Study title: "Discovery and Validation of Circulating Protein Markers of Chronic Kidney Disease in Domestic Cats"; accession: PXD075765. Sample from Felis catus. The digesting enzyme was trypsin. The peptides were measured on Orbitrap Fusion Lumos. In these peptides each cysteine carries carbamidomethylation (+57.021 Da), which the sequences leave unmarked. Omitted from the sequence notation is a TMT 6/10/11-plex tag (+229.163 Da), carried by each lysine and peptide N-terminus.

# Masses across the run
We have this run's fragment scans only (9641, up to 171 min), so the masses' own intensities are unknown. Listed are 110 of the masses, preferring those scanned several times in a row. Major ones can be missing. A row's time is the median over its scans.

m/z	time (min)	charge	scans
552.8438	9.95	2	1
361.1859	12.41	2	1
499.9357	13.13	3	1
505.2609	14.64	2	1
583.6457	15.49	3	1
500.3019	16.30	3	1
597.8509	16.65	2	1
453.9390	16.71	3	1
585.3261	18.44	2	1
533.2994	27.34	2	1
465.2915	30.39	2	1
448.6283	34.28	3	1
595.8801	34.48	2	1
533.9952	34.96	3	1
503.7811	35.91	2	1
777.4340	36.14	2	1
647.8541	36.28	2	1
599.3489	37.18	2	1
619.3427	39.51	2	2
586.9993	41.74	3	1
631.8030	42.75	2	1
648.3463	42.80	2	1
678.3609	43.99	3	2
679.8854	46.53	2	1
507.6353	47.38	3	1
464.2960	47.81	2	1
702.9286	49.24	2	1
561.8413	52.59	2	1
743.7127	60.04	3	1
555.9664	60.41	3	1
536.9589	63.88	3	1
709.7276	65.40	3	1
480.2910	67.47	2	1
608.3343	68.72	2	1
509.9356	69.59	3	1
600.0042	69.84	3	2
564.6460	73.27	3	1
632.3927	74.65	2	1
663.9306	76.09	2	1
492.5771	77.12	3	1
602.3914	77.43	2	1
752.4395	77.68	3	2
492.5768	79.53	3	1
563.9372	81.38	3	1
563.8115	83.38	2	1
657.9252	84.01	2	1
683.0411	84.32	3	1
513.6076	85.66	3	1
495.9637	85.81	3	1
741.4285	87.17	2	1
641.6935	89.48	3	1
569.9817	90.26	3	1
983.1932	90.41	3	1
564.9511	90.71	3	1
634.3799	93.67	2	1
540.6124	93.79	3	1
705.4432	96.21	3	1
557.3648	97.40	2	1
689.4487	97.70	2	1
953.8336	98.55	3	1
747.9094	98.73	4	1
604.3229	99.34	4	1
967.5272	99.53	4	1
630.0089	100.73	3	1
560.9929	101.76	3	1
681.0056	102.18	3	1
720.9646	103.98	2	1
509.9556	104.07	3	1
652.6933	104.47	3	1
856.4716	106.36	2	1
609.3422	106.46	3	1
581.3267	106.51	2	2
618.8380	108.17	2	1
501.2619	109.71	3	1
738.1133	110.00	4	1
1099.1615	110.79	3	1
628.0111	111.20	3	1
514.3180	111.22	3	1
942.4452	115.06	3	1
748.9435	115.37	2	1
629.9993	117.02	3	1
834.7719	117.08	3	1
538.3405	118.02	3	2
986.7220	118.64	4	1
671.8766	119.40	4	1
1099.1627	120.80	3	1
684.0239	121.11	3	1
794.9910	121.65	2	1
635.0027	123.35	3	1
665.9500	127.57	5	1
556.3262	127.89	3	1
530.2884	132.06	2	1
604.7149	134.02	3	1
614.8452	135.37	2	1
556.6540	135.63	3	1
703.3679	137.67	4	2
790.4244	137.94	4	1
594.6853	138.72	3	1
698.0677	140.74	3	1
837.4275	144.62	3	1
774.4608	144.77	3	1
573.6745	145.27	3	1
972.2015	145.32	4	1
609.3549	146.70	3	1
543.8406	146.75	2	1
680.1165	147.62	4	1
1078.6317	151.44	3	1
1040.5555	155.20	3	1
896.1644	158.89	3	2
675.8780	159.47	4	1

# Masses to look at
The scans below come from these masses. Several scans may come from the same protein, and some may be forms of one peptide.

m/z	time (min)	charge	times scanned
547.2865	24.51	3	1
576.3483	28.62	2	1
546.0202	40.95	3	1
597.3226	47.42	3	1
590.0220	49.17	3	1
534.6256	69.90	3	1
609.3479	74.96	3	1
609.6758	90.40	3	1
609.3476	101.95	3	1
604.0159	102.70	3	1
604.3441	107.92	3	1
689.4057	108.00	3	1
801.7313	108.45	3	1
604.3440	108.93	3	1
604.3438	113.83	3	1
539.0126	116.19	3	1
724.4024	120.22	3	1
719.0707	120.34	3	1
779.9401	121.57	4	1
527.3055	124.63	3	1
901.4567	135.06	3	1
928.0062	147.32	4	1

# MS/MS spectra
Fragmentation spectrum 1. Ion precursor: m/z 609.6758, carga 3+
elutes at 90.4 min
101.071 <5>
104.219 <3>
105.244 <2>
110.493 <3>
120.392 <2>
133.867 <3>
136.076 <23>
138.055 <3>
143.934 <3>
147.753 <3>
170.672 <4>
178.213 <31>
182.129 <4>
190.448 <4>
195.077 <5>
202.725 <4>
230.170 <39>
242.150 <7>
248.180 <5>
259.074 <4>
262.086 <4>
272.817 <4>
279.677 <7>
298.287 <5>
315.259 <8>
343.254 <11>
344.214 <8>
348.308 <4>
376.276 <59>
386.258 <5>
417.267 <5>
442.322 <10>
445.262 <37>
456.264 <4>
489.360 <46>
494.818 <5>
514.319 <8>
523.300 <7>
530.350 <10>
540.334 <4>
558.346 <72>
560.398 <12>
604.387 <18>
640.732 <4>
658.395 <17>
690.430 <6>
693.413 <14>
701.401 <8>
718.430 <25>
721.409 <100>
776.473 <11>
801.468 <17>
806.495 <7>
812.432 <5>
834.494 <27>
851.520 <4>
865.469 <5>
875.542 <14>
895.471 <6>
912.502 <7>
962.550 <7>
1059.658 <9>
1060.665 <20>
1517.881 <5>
First choice: NTLYLQM[Oxidation]NN[Deamidated]LK, probability 99%
Assignments: 721.409 [b4]; 558.346 [b3]; 376.276 [y1]; 489.360 [y2]; 230.170 [cleaved tag]; 445.262 [b2]; 834.494 [b5]; 718.430 [y4]; 136.076 [Y immonium]; 604.387 [y3]; 801.468 [y5-CH4SO]; 693.413 [a4]; 530.350 [a3]; 344.214 [b1]; 701.401 [y4-NH3]; 806.495 [a5]; 962.550 [b6]; 242.150 [int(LQ)]; 417.267 [a2]; 865.469 [y5]; 101.071 [Q immonium]; 262.086 [int(M[Oxidation]N)]; 540.334 [b3-H2O]

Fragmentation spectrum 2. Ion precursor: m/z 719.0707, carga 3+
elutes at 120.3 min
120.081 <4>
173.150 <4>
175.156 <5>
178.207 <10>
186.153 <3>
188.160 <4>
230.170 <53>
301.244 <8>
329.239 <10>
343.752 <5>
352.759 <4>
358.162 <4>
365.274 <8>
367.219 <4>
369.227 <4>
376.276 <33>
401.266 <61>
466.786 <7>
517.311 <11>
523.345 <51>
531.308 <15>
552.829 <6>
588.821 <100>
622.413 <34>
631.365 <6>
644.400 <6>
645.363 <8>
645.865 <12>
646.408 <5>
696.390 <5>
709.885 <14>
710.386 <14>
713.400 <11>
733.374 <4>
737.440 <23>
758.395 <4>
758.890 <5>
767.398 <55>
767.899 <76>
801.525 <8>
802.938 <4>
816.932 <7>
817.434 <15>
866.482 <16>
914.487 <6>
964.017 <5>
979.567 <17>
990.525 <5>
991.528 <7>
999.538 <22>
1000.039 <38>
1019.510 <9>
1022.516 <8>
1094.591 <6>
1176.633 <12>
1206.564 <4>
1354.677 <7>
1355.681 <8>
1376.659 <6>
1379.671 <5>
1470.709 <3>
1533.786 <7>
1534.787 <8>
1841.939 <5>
First choice: VKDMEDLEDVFK, probability 99%
Assignments: 588.821 [b6++]; 767.899 [b9++ isotope]; 401.266 [b3++]; 767.398 [b9++]; 230.170 [cleaved tag]; 523.345 [y2]; 622.413 [y3]; 376.276 [y1]; 737.440 [y4]; 979.567 [y6]; 866.482 [y5]; 531.308 [b5++]; 710.386 [b8++ isotope]; 709.885 [b8++]; 1176.633 [b6]; 645.865 [b7++ isotope]; 713.400 [precursor-NH3+++]; 329.239 [b1]; 1355.681 [y9 isotope]; 645.363 [b7++]; 801.525 [b3]; 1534.787 [b9 isotope]; 301.244 [a1]; 816.932 [b10++]; 466.786 [b4++]; 1354.677 [y9]; 1533.786 [b9]; 1094.591 [y7]; 343.752 [b2++]; 758.890 [b9-NH3++]; 758.395 [b9-H2O++]; 120.081 [F immonium]; 733.374 [int(KDME)]; 358.162 [int(EDL)]; 369.227 [y4++]

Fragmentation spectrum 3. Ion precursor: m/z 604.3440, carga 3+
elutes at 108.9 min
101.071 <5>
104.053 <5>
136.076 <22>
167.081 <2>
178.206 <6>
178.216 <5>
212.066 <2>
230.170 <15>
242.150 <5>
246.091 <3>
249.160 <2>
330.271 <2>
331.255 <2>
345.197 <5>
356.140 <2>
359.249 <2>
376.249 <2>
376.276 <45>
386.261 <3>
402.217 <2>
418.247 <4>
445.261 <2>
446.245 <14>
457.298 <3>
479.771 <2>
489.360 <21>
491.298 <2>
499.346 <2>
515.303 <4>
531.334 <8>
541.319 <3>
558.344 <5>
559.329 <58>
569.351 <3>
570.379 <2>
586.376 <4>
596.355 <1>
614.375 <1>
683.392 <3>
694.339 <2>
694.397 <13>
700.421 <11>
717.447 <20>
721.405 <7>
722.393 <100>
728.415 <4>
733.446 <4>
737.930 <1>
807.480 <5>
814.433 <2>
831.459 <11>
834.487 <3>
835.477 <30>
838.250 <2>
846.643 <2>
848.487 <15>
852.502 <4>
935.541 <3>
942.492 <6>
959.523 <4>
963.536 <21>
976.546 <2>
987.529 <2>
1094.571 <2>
First choice: N[Deamidated]TLYLQMNNLK, probability 99%
Assignments: 722.393 [b4]; 559.329 [b3]; 376.276 [y1]; 835.477 [b5]; 136.076 [Y immonium]; 963.536 [b6]; 489.360 [y2]; 717.447 [y4]; 230.170 [cleaved tag]; 848.487 [y5]; 446.245 [b2]; 694.397 [a4]; 700.421 [y4-NH3]; 831.459 [y5-NH3]; 531.334 [a3]; 242.150 [int(LQ)]; 807.480 [a5]; 104.053 [M immonium]; 101.071 [Q immonium]; 345.197 [b1]; 959.523 [y6-NH3]; 586.376 [y3-NH3]; 418.247 [a2]; 541.319 [b3-H2O]; 935.541 [a6]; 683.392 [y9++]; 246.091 [int(MN)]; 359.249 [y1-NH3]; 976.546 [y6]; 1094.571 [b7]

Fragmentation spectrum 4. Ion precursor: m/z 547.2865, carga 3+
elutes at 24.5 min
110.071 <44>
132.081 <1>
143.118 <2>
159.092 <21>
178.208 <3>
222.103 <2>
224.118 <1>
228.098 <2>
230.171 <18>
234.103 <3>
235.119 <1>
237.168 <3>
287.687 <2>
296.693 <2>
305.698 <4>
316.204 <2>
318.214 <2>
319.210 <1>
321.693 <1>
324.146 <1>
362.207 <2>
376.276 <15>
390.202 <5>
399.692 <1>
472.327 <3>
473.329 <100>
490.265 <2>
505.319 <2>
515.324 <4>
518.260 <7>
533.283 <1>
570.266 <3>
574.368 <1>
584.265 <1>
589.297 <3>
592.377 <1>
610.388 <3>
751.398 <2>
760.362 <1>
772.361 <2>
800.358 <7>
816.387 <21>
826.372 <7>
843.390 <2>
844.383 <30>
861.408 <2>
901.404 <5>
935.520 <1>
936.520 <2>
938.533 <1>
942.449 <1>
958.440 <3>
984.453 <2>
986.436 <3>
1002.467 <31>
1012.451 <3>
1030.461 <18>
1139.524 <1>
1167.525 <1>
First choice: unassigned

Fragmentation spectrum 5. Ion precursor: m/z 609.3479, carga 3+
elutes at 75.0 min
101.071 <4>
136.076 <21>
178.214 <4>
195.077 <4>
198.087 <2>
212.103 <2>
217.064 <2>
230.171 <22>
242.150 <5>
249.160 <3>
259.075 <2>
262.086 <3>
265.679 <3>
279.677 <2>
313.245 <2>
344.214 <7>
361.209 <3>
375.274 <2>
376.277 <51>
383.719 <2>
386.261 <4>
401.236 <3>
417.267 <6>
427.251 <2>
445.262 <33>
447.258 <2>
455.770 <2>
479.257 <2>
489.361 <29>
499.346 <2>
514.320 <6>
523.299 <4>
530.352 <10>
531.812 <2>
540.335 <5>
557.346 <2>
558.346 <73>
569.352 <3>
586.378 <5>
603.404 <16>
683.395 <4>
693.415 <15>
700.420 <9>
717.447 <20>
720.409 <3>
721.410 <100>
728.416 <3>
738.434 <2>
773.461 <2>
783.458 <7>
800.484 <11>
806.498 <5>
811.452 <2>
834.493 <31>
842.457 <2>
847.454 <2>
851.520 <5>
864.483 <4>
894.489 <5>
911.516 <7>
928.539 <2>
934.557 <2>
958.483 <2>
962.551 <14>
Relative to scan 1, the neutral mass is about 0.98 Da lighter. The peaks in common include scan 1's b1, b2, b3, b4, b5, b6, y1 and y2. Shifted by that mass: that scan's y3 to 603.404, y4 to 717.447, y5 to 864.483.
First choice: NTLYLQM[Oxidation]NNLK, probability 99%
Assignments: 721.410 [b4]; 558.346 [b3]; 376.277 [y1]; 445.262 [b2]; 834.493 [b5]; 489.361 [y2]; 230.171 [cleaved tag]; 136.076 [Y immonium]; 717.447 [y4]; 603.404 [y3]; 693.415 [a4]; 962.551 [b6]; 800.484 [y5-CH4SO]; 530.352 [a3]; 700.420 [y4-NH3]; 344.214 [b1]; 417.267 [a2]; 586.378 [y3-NH3]; 242.150 [int(LQ)]; 540.335 [b3-H2O]; 806.498 [a5]; 101.071 [Q immonium]; 864.483 [y5]; 262.086 [int(M[Oxidation]N)]; 934.557 [a6]; 427.251 [b2-H2O]; 928.539 [y6-CH4SO]; 847.454 [y5-NH3]

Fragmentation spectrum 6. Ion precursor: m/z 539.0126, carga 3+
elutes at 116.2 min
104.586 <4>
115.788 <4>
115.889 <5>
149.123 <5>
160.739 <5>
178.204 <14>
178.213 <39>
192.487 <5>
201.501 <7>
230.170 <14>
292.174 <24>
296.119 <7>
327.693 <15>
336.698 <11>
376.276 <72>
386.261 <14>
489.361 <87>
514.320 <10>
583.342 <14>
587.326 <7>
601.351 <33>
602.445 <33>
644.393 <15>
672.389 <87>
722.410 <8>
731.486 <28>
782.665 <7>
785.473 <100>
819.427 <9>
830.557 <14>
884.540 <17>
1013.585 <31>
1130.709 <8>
First choice: unidentified

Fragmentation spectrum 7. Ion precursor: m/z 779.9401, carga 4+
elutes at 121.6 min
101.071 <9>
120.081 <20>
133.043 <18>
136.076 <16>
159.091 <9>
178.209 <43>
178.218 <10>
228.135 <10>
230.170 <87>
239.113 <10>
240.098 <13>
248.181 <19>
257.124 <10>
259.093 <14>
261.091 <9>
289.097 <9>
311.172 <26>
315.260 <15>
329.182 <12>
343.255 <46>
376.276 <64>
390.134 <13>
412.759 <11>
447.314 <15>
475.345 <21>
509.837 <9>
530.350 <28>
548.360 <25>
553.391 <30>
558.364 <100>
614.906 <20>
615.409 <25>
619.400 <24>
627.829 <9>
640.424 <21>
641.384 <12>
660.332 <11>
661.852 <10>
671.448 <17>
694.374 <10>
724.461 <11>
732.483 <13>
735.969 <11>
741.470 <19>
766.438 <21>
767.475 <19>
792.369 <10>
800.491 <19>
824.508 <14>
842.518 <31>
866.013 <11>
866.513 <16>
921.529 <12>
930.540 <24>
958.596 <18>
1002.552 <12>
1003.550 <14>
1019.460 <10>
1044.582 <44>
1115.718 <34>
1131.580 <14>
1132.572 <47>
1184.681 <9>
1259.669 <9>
First choice: LPLSTTCQQQMEELLPAKDVK, probability 99%
Assignments: 558.364 [y6++]; 230.170 [cleaved tag]; 376.276 [y1]; 343.255 [b1]; 1115.718 [y6]; 842.518 [b6]; 553.391 [b3]; 615.409 [y7++ isotope]; 475.345 [y2]; 640.424 [b4]; 614.906 [y7++]; 800.491 [y10++]; 741.470 [b5]; 133.043 [C(cam) immonium]; 671.448 [y8++]; 866.513 [y11++ isotope]; 315.260 [a1]; 824.508 [b6-H2O]; 1003.550 [b7 isotope]; 390.134 [int(MEE)]; 641.384 [int(PAKD)]; 921.529 [y12-NH3++]; 1002.552 [b7]; 866.013 [y11++]; 735.969 [y9++]; 694.374 [y20++++]; 101.071 [Q immonium]; 509.837 [y5++]

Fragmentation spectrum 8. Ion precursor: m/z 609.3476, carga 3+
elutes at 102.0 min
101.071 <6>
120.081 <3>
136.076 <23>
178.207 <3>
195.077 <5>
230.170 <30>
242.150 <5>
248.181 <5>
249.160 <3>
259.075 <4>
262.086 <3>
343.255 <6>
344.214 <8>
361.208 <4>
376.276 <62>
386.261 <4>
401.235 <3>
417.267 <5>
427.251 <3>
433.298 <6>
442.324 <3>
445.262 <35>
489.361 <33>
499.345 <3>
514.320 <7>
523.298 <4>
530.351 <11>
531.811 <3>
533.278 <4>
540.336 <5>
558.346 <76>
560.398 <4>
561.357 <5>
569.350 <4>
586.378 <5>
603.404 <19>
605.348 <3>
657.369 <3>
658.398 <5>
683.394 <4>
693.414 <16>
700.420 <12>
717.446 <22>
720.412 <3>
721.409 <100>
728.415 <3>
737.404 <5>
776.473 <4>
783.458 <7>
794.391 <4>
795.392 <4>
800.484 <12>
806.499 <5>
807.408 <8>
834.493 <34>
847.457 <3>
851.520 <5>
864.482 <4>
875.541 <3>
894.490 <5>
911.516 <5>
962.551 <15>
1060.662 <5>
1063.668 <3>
Same precursor as scan 5, but 27 min later. Shared peaks include scan 5's b4, b5, b6, y1, y2, y3, y4 and y5.
First choice: NTLYLQM[Oxidation]NNLK, probability 99%
Assignments: 721.409 [b4]; 558.346 [b3]; 376.276 [y1]; 445.262 [b2]; 834.493 [b5]; 489.361 [y2]; 230.170 [cleaved tag]; 136.076 [Y immonium]; 717.446 [y4]; 603.404 [y3]; 693.414 [a4]; 962.551 [b6]; 800.484 [y5-CH4SO]; 700.420 [y4-NH3]; 530.351 [a3]; 344.214 [b1]; 101.071 [Q immonium]; 417.267 [a2]; 806.499 [a5]; 586.378 [y3-NH3]; 540.336 [b3-H2O]; 242.150 [int(LQ)]; 864.482 [y5]; 262.086 [int(M[Oxidation]N)]; 427.251 [b2-H2O]; 847.457 [y5-NH3]

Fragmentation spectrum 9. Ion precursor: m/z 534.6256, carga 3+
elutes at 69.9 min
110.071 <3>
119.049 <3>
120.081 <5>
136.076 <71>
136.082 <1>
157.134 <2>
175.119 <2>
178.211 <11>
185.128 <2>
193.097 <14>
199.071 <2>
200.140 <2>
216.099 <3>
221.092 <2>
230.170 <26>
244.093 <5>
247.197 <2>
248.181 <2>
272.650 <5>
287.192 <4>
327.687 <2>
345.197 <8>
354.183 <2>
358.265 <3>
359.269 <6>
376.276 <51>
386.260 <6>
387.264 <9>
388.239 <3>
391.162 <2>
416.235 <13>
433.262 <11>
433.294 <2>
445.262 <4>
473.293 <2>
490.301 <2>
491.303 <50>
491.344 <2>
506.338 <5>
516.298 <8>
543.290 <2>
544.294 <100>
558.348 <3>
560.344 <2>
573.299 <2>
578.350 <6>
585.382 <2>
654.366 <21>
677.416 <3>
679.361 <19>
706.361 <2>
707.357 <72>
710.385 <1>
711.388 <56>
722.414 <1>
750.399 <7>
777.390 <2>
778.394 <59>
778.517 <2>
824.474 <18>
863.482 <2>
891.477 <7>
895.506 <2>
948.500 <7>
First choice: DAQYALGYDK, probability 99%
Assignments: 544.294 [b3]; 707.357 [b4]; 136.076 [Y immonium]; 778.394 [b5]; 711.388 [y4]; 376.276 [y1]; 491.303 [y2]; 230.170 [cleaved tag]; 654.366 [y3]; 679.361 [a4]; 824.474 [y5]; 193.097 [int(GY-CO)]; 416.235 [b2]; 345.197 [b1]; 516.298 [a3]; 948.500 [b7]; 891.477 [b6]; 750.399 [a5]; 358.265 [y1-H2O]; 388.239 [a2]; 327.687 [y3++]; 157.134 [int(AL-CO)]; 221.092 [int(GY)]; 863.482 [a6]; 895.506 [y6]; 185.128 [int(AL)]; 473.293 [y2-H2O]

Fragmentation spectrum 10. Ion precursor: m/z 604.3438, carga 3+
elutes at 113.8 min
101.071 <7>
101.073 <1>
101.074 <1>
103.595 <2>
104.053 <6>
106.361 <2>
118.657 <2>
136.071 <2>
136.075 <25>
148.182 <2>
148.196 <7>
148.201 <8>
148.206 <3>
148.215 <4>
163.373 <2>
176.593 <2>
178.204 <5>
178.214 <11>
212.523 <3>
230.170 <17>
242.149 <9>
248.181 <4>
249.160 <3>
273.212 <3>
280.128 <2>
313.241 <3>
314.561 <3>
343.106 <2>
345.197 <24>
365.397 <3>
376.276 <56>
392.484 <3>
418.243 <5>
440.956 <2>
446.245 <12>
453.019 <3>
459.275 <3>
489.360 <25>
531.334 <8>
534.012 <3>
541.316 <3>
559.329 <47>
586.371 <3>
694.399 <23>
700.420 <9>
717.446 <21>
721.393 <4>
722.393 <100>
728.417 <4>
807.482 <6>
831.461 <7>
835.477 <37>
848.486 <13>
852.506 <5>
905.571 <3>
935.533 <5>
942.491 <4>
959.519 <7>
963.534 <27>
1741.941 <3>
Same precursor as scan 3, but 5 min later. Shared peaks include that scan's b3, b4, b5, b6, y1, y2, y4 and y5.
First choice: N[Deamidated]TLYLQMNNLK, probability 99%
Assignments: 722.393 [b4]; 376.276 [y1]; 559.329 [b3]; 835.477 [b5]; 963.534 [b6]; 136.075 [Y immonium]; 489.360 [y2]; 345.197 [b1]; 694.399 [a4]; 717.446 [y4]; 230.170 [cleaved tag]; 848.486 [y5]; 446.245 [b2]; 700.420 [y4-NH3]; 242.149 [int(LQ)]; 531.334 [a3]; 101.071 [Q immonium]; 831.461 [y5-NH3]; 959.519 [y6-NH3]; 104.053 [M immonium]; 807.482 [a5]; 541.316 [b3-H2O]; 586.371 [y3-NH3]

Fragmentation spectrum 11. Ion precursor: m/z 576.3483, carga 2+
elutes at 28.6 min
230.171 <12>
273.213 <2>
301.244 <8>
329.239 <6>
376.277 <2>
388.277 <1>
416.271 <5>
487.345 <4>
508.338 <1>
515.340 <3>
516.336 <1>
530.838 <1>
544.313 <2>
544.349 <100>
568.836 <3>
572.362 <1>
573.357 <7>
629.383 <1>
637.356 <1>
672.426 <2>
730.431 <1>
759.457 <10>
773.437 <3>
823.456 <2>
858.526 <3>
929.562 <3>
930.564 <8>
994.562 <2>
First choice: VSVGGM[Oxidation]K, probability 99%
Assignments: 544.349 [precursor-CH4SO++]; 230.171 [cleaved tag]; 759.457 [y6-CH4SO]; 301.244 [a1]; 573.357 [y4-CH4SO]; 329.239 [b1]; 416.271 [b2]; 487.345 [a3]; 515.340 [b3]; 376.277 [y1]; 672.426 [y5-CH4SO]; 823.456 [y6]; 516.336 [y3-CH4SO]; 572.362 [b4]; 629.383 [b5]; 637.356 [y4]; 388.277 [a2]

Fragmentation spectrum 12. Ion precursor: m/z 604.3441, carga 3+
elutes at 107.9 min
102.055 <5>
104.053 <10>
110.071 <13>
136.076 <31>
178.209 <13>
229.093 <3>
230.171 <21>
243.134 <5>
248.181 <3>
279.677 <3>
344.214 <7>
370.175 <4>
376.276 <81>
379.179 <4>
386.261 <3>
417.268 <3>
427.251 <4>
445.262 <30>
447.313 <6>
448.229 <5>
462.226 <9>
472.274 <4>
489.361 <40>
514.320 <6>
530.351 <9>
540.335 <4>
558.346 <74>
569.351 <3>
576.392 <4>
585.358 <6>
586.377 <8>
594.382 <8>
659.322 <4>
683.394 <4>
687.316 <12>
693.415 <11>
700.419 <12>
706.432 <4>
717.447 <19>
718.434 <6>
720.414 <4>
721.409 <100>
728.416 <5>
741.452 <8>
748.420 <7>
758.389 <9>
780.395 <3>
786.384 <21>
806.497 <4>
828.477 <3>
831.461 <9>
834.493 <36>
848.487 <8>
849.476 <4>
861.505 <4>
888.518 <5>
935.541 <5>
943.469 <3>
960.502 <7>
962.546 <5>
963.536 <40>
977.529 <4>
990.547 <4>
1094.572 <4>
Same precursor as scan 3. A modification may sit on another residue here, which would move the fragments between the two sites. Recurring here: scan 3's b6, b7, y1, y2, y4 and y5.
First choice: NTLYLQ[Deamidated]MNNLK, probability 98%
Assignments: 721.409 [b4]; 376.276 [y1]; 558.346 [b3]; 963.536 [b6]; 489.361 [y2]; 834.493 [b5]; 136.076 [Y immonium]; 445.262 [b2]; 230.171 [cleaved tag]; 717.447 [y4]; 700.419 [y4-NH3]; 693.415 [a4]; 104.053 [M immonium]; 530.351 [a3]; 831.461 [y5-NH3]; 848.487 [y5]; 586.377 [y3-NH3]; 960.502 [y6-NH3]; 344.214 [b1]; 935.541 [a6]; 243.134 [int(LQ[Deamidated])]; 540.335 [b3-H2O]; 977.529 [y6]; 1094.572 [b7]; 806.497 [a5]; 427.251 [b2-H2O]; 229.093 [int(NN)]; 417.268 [a2]

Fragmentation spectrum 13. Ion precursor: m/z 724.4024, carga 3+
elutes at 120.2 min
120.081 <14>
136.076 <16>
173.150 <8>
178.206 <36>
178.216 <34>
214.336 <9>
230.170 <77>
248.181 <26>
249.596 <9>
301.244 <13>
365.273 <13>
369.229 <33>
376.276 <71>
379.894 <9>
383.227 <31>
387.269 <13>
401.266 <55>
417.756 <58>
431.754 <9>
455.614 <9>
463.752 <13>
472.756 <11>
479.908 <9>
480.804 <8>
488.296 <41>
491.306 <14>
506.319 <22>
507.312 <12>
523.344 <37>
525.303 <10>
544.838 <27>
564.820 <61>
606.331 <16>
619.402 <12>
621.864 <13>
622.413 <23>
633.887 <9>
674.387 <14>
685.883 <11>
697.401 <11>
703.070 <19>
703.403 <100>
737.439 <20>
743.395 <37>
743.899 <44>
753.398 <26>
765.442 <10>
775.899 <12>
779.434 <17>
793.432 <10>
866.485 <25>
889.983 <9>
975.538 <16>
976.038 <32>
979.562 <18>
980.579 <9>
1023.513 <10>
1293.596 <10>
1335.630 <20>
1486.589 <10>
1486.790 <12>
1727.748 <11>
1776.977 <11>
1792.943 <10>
Against scan 2, the neutral mass is about 16.00 Da heavier. Shared peaks include scan 2's b3++, y1, y2, y3, y4, y5 and y6.
First choice: VKDM[Oxidation]EDLEDVFK, probability 99%
Assignments: 230.170 [cleaved tag]; 376.276 [y1]; 401.266 [b3++]; 523.344 [y2]; 866.485 [y5]; 622.413 [y3]; 506.319 [y2-NH3]; 737.439 [y4]; 703.070 [precursor-CH4SO+++]; 979.562 [y6]; 120.081 [F immonium]; 301.244 [a1]

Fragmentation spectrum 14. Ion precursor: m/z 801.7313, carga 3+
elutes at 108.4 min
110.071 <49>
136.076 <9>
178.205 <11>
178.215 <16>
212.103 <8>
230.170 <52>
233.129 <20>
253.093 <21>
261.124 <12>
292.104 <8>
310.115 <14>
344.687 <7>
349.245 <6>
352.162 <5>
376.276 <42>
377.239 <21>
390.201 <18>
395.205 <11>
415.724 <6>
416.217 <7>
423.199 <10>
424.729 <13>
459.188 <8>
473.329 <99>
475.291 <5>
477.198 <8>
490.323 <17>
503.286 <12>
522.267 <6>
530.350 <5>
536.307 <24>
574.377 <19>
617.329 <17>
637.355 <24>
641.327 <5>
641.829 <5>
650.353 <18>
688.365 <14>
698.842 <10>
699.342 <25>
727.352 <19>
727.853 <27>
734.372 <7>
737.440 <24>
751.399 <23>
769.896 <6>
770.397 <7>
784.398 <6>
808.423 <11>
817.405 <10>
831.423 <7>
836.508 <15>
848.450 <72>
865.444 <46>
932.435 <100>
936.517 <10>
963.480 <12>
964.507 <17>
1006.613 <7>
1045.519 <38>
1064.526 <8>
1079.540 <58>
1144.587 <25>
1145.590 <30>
First choice: FLCTGGVDPYTDPNTCK, probability 99%
Assignments: 848.450 [y5]; 1079.540 [b8]; 230.170 [cleaved tag]; 865.444 [b6]; 376.276 [y1]; 536.307 [y2]; 637.355 [y3]; 751.399 [b4]; 377.239 [b1]; 650.353 [b3]; 964.507 [b7]; 490.323 [b2]; 424.729 [y5++]; 963.480 [y6]; 808.423 [b5]; 936.517 [a7]; 136.076 [Y immonium]; 477.198 [int(DPYT)]; 1064.526 [y7]; 734.372 [y4-NH3]; 416.217 [y5-NH3++]; 831.423 [y5-NH3]; 415.724 [y5-H2O++]; 349.245 [a1]

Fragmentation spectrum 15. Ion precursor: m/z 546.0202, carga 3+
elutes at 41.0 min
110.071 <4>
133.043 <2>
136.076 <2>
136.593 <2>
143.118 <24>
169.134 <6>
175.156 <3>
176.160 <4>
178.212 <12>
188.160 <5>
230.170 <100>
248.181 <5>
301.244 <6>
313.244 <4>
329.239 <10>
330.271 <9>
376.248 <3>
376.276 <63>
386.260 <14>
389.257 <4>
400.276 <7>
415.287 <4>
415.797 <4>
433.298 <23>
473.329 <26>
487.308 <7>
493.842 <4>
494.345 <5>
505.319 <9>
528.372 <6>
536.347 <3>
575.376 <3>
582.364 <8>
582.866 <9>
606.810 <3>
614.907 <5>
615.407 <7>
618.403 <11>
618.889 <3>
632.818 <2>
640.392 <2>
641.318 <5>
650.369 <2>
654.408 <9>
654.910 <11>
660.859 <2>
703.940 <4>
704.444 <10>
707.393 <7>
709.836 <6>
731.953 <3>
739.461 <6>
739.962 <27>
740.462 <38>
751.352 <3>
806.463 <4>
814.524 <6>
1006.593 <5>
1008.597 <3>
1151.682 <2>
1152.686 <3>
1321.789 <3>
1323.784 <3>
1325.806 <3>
First choice: VASYGVKPK, probability 99%
Assignments: 230.170 [cleaved tag]; 376.276 [y1]; 473.329 [y2]; 654.910 [y8++ isotope]; 329.239 [b1]; 654.408 [y8++]; 582.866 [b7++ isotope]; 582.364 [b7++]; 487.308 [b3]; 707.393 [b5]; 400.276 [b2]; 301.244 [a1]; 494.345 [y5++ isotope]; 806.463 [b6]; 415.797 [y3++]; 493.842 [y5++]; 618.889 [y7++]; 575.376 [y6++]; 136.076 [Y immonium]; 650.369 [b4]

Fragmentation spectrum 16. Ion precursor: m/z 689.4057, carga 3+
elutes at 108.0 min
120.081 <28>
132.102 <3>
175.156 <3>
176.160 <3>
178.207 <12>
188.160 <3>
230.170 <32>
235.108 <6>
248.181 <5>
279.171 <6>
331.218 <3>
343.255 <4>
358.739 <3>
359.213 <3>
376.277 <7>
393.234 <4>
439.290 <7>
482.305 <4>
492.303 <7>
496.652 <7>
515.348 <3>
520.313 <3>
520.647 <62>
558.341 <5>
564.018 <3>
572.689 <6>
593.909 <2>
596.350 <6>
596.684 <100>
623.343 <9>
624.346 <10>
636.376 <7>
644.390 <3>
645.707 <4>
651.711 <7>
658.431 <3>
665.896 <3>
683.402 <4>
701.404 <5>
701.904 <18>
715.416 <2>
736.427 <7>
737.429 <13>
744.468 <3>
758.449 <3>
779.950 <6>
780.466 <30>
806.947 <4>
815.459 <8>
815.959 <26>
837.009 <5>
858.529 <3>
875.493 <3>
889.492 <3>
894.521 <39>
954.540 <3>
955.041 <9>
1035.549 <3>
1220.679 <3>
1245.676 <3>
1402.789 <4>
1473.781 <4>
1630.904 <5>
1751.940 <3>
First choice: EKLKEEDLDFL, probability 99%
Assignments: 894.521 [b9++]; 230.170 [cleaved tag]; 780.466 [b7++]; 120.081 [F immonium]; 279.171 [y2]; 837.009 [b8++]; 683.402 [precursor-H2O+++]; 132.102 [y1]; 658.431 [b5++]; 331.218 [a1]; 358.739 [b2++]; 359.213 [b1]; 593.909 [b4++]

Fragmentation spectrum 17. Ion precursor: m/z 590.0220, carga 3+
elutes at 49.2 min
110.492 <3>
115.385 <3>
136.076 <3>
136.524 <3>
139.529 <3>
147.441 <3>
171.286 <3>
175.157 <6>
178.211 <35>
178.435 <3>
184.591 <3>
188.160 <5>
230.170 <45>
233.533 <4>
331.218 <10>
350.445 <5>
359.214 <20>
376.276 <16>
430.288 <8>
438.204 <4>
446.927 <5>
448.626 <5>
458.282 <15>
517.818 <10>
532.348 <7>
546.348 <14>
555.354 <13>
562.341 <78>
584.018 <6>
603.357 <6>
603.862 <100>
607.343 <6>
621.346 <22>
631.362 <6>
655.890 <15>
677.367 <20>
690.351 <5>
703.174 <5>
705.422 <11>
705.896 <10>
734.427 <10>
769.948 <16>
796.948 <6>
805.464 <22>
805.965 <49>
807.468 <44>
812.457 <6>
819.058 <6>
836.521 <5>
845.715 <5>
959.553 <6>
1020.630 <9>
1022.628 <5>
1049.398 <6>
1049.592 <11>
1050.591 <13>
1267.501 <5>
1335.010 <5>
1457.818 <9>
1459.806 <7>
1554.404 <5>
First choice: EVYIKN[Deamidated]GEK, probability 99%
Assignments: 603.862 [b6++]; 562.341 [y3]; 230.170 [cleaved tag]; 621.346 [b3]; 677.367 [y4]; 359.214 [b1]; 376.276 [y1]; 458.282 [b2]; 655.890 [y7++]; 546.348 [b5++]; 705.422 [y8++]; 331.218 [a1]; 734.427 [b4]; 517.818 [y5++]; 430.288 [a2]; 584.018 [precursor-H2O+++]; 136.076 [Y immonium]

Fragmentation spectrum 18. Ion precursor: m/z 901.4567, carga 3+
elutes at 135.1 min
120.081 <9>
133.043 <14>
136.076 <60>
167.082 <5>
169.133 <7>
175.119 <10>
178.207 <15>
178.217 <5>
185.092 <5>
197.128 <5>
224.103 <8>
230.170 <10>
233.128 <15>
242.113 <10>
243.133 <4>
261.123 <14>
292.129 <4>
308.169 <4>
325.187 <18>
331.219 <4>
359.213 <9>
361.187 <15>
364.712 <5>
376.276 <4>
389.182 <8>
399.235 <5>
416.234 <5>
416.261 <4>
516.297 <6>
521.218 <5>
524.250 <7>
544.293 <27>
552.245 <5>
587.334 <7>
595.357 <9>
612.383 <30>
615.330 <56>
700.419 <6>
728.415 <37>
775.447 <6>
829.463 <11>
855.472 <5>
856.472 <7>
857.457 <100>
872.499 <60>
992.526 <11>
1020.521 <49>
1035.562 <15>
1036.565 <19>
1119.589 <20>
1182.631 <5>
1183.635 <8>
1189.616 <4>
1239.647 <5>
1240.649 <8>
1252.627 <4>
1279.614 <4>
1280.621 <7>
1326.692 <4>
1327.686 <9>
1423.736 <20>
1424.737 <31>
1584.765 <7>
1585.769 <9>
First choice: EGQALEYVCPSGFYPYPVQIR, probability 99%
Assignments: 857.457 [b6]; 872.499 [y7]; 136.076 [Y immonium]; 615.330 [b4]; 1020.521 [b7]; 728.415 [b5]; 1424.737 [y12 isotope]; 612.383 [y5]; 544.293 [b3]; 1119.589 [b8]; 1423.736 [y12]; 1036.565 [y8 isotope]; 325.187 [int(PVQ)]; 233.128 [int(YP-CO)]; 1035.562 [y8]; 133.043 [C(cam) immonium]; 261.123 [int(YP)]; 829.463 [a6]; 992.526 [a7]; 242.113 [int(PSG)]; 175.119 [y1]; 230.170 [cleaved tag]; 595.357 [y5-NH3]; 359.213 [b1]; 120.081 [F immonium]; 224.103 [int(PSG-H2O)]; 389.182 [int(PSGF)]; 587.334 [a4]; 169.133 [int(PV-CO)]; 700.419 [a5]; 775.447 [y6]; 516.297 [a3]; 552.245 [int(PSGFY)]; 399.235 [y3-NH3]; 416.234 [b2]; 1239.647 [y10]; 855.472 [y7-NH3]; 185.092 [int(PS)]; 197.128 [int(PV)]; 167.082 [int(PS-H2O)]; 1182.631 [y9]; 1279.614 [b9]; 243.133 [int(LE)]; 292.129 [int(SGF)]; 1326.692 [y11]; 331.219 [a1]; 416.261 [y3]

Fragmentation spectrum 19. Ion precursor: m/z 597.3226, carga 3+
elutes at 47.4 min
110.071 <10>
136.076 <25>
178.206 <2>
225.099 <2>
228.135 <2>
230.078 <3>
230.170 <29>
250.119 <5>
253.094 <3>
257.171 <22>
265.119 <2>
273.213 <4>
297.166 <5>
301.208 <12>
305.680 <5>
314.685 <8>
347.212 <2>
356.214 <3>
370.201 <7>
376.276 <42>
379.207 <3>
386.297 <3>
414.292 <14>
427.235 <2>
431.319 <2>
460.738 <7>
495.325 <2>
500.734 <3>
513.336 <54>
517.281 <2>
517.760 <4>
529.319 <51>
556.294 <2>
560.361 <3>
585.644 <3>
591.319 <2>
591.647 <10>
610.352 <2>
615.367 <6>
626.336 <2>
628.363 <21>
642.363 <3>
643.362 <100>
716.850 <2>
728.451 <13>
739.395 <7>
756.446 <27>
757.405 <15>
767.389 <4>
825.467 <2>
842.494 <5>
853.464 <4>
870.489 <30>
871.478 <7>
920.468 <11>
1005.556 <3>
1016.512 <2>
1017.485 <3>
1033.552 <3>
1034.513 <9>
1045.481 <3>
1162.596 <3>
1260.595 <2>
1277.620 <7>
First choice: AIDNINYEDHK, probability 99%
Assignments: 643.362 [b4]; 513.336 [y2]; 529.319 [b3]; 376.276 [y1]; 870.489 [b6]; 230.170 [cleaved tag]; 756.446 [b5]; 136.076 [Y immonium]; 257.171 [y2++]; 628.363 [y3]; 757.405 [y4]; 414.292 [b2]; 728.451 [a5]; 301.208 [b1]; 920.468 [y5]; 110.071 [H immonium]; 591.647 [precursor-NH3+++]; 1034.513 [y6]; 314.685 [y3++]; 739.395 [y4-H2O]; 460.738 [y5++]; 370.201 [y4-H2O++]; 1277.620 [b9]; 615.367 [a4]; 842.494 [a6]; 305.680 [y3-H2O++]; 273.213 [a1]; 517.760 [y6++]; 853.464 [b6-NH3]; 386.297 [a2]; 253.094 [int(DH)]; 1033.552 [b7]; 379.207 [y4++]; 1017.485 [y6-NH3]; 1162.596 [b8]; 1005.556 [a7]; 230.078 [int(DN)]; 626.336 [b4-NH3]; 1260.595 [b9-NH3]; 610.352 [y3-H2O]; 591.319 [precursor-H2O+++]; 228.135 [int(NI)]; 225.099 [int(DH-CO)]; 495.325 [y2-H2O]

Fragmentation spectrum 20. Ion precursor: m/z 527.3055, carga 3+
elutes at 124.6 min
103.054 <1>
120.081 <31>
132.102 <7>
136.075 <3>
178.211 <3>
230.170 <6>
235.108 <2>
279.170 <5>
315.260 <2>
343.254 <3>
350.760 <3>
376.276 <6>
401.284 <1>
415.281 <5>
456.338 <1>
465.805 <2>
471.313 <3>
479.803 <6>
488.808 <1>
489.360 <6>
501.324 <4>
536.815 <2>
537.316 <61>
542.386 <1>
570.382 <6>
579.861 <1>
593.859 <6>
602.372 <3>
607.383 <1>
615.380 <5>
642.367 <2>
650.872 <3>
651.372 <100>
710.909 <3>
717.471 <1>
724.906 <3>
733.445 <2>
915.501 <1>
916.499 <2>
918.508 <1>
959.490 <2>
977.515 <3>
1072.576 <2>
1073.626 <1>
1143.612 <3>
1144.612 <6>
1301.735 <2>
Against scan 16, the neutral mass is about 486.30 Da lighter. Recurring here: that scan's y1 and y2. Shifted by that mass, divided by the ion's charge: scan 16's b4++ to 350.760 (b2++ here), b5++ to 415.281 (b3++ here), b7++ to 537.316 (b5++ here), b8++ to 593.859 (b6++ here), b9++ to 651.372 (b7++ here).
First choice: LKEEDLDFL, probability 99%
Assignments: 651.372 [b7++]; 537.316 [b5++]; 120.081 [F immonium]; 132.102 [y1]; 593.859 [b6++]; 230.170 [cleaved tag]; 479.803 [b4++]; 415.281 [b3++]; 279.170 [y2]; 343.254 [b1]; 350.760 [b2++]; 724.906 [b8++]; 642.367 [b7-H2O++]; 1301.735 [b7]; 315.260 [a1]; 1073.626 [b5]
Probable second peptide in the scan: IAGVYEDLLK, charge 3, m/z 526.99; its peaks: 376.276 [y1]; 471.313 [b3]; 489.360 [y2]; 570.382 [b4]; 717.471 [y4]; 733.445 [b5]; 977.515 [b7]

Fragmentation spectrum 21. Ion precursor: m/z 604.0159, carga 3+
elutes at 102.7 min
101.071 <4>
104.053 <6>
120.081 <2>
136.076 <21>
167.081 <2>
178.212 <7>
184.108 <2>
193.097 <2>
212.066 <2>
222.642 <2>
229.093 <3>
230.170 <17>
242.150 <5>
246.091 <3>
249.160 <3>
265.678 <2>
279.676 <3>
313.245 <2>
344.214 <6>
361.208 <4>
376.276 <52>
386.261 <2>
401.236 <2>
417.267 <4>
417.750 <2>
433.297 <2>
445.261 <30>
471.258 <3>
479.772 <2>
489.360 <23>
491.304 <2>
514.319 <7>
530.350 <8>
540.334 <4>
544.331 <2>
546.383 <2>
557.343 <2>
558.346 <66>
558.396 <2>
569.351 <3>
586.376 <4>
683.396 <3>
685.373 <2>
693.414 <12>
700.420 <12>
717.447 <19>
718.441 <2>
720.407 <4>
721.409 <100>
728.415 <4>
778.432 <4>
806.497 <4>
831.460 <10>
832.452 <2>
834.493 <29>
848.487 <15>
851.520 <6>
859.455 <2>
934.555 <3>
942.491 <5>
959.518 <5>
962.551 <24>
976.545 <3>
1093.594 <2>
Against scan 10, the neutral mass is about 0.98 Da lighter. Shared peaks include scan 10's y1, y2, y4 and y5. Shifted by that mass: that scan's b1 to 344.214, b2 to 445.261, b3 to 558.346, b4 to 721.409, b5 to 834.493.
First choice: NTLYLQMNNLK, probability 99%
Assignments: 721.409 [b4]; 558.346 [b3]; 376.276 [y1]; 445.261 [b2]; 834.493 [b5]; 962.551 [b6]; 489.360 [y2]; 136.076 [Y immonium]; 717.447 [y4]; 230.170 [cleaved tag]; 848.487 [y5]; 700.420 [y4-NH3]; 693.414 [a4]; 831.460 [y5-NH3]; 530.350 [a3]; 344.214 [b1]; 104.053 [M immonium]; 242.150 [int(LQ)]; 959.518 [y6-NH3]; 101.071 [Q immonium]; 540.334 [b3-H2O]; 586.376 [y3-NH3]; 417.267 [a2]; 806.497 [a5]; 683.396 [y9++]; 934.555 [a6]; 229.093 [int(NN)]; 246.091 [int(MN)]; 976.545 [y6]; 1093.594 [b7]

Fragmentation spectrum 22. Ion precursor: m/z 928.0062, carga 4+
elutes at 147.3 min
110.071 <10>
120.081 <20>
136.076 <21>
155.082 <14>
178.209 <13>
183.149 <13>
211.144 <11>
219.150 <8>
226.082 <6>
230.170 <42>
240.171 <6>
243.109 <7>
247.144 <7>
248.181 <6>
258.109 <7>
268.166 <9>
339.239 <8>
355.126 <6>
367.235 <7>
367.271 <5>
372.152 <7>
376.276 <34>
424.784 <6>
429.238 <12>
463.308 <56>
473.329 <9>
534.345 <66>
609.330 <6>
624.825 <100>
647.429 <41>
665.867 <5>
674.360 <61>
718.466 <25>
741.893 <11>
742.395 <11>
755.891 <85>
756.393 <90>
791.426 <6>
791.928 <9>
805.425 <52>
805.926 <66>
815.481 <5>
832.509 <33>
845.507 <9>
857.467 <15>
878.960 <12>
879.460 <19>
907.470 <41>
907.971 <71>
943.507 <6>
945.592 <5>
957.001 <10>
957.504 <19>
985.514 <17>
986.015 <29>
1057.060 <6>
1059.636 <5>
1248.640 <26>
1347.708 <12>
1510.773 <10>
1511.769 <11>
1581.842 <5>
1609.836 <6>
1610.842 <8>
First choice: NLREDYLDVYVFGVGPLVNQENINALASK, probability 99%
Assignments: 624.825 [b8++]; 756.393 [b10++ isotope]; 755.891 [b10++]; 907.971 [b13++ isotope]; 534.345 [y3]; 805.926 [b11++ isotope]; 674.360 [b9++]; 463.308 [y2]; 805.425 [b11++]; 230.170 [cleaved tag]; 647.429 [y4]; 907.470 [b13++]; 376.276 [y1]; 832.509 [y6]; 986.015 [b15++ isotope]; 1248.640 [b8]; 718.466 [y5]; 136.076 [Y immonium]; 120.081 [F immonium]; 957.504 [b14++ isotope]; 879.460 [b12++ isotope]; 985.514 [b15++]; 857.467 [b5]; 155.082 [int(GP)]; 183.149 [int(PL-CO)]; 1347.708 [b9]; 429.238 [b5++]; 878.960 [b12++]; 211.144 [int(PL)]; 1511.769 [b10 isotope]; 957.001 [b14++]; 1510.773 [b10]; 268.166 [int(GPL)]; 219.150 [int(VF-CO)]; 1610.842 [b11 isotope]; 258.109 [int(QE)]; 243.109 [int(NQ)]; 367.235 [int(VGPL)]; 372.152 [int(NQE)]; 247.144 [int(VF)]; 1609.836 [b11]; 945.592 [y7]; 1059.636 [y8]; 1581.842 [a11]; 815.481 [y6-NH3]

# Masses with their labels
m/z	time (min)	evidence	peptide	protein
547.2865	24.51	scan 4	unlabelled	-
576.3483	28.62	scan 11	VSVGGM[Oxidation]K	CFB
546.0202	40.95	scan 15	VASYGVKPK	CFB
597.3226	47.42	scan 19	AIDNINYEDHK	CFB
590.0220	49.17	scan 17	EVYIKN[Deamidated]GEK	CFB
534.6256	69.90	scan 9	DAQYALGYDK	CFB
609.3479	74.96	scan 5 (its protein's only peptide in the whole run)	NTLYLQM[Oxidation]NNLK	IgH variable region (A0A291NGY5) (rests on one peptide)
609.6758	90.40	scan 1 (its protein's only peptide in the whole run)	NTLYLQM[Oxidation]NN[Deamidated]LK	IgH variable region (A0A291NGY5) (rests on one peptide)
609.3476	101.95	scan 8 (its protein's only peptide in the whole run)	NTLYLQM[Oxidation]NNLK	IgH variable region (A0A291NGY5) (rests on one peptide)
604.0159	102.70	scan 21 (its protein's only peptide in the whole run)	NTLYLQMNNLK	IgH variable region (A0A291NGY5) (rests on one peptide)
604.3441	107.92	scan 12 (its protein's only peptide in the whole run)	NTLYLQ[Deamidated]MNNLK	IgH variable region (A0A291NGY5) (rests on one peptide)
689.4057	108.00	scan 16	EKLKEEDLDFL	CFB
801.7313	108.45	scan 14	FLCTGGVDPYTDPNTCK	CFB
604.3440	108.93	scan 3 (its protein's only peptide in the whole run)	N[Deamidated]TLYLQMNNLK	IgH variable region (A0A291NGY5) (rests on one peptide)
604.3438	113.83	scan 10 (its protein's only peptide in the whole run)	N[Deamidated]TLYLQMNNLK	IgH variable region (A0A291NGY5) (rests on one peptide)
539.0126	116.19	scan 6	unlabelled	-
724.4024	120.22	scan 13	VKDM[Oxidation]EDLEDVFK	CFB
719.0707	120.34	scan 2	VKDMEDLEDVFK	CFB
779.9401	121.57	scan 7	LPLSTTCQQQMEELLPAKDVK	CFB
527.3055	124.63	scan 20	LKEEDLDFL	CFB
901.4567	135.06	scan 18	EGQALEYVCPSGFYPYPVQIR	CFB
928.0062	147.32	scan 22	NLREDYLDVYVFGVGPLVNQENINALASK	CFB

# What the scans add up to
- Scans 2, 7, 9, 11, 13, 14, 15, 16, 17, 18, 19, 20 and 22: 12 peptides of Complement factor B (CFB, A0ABI7YSR0). These scans cover residues 54-74, 300-308, 338-348, 417-445, 455-466, 539-545, 609-629, 647-655, 662-671, 683-699 and 757-767 of its 767 residues.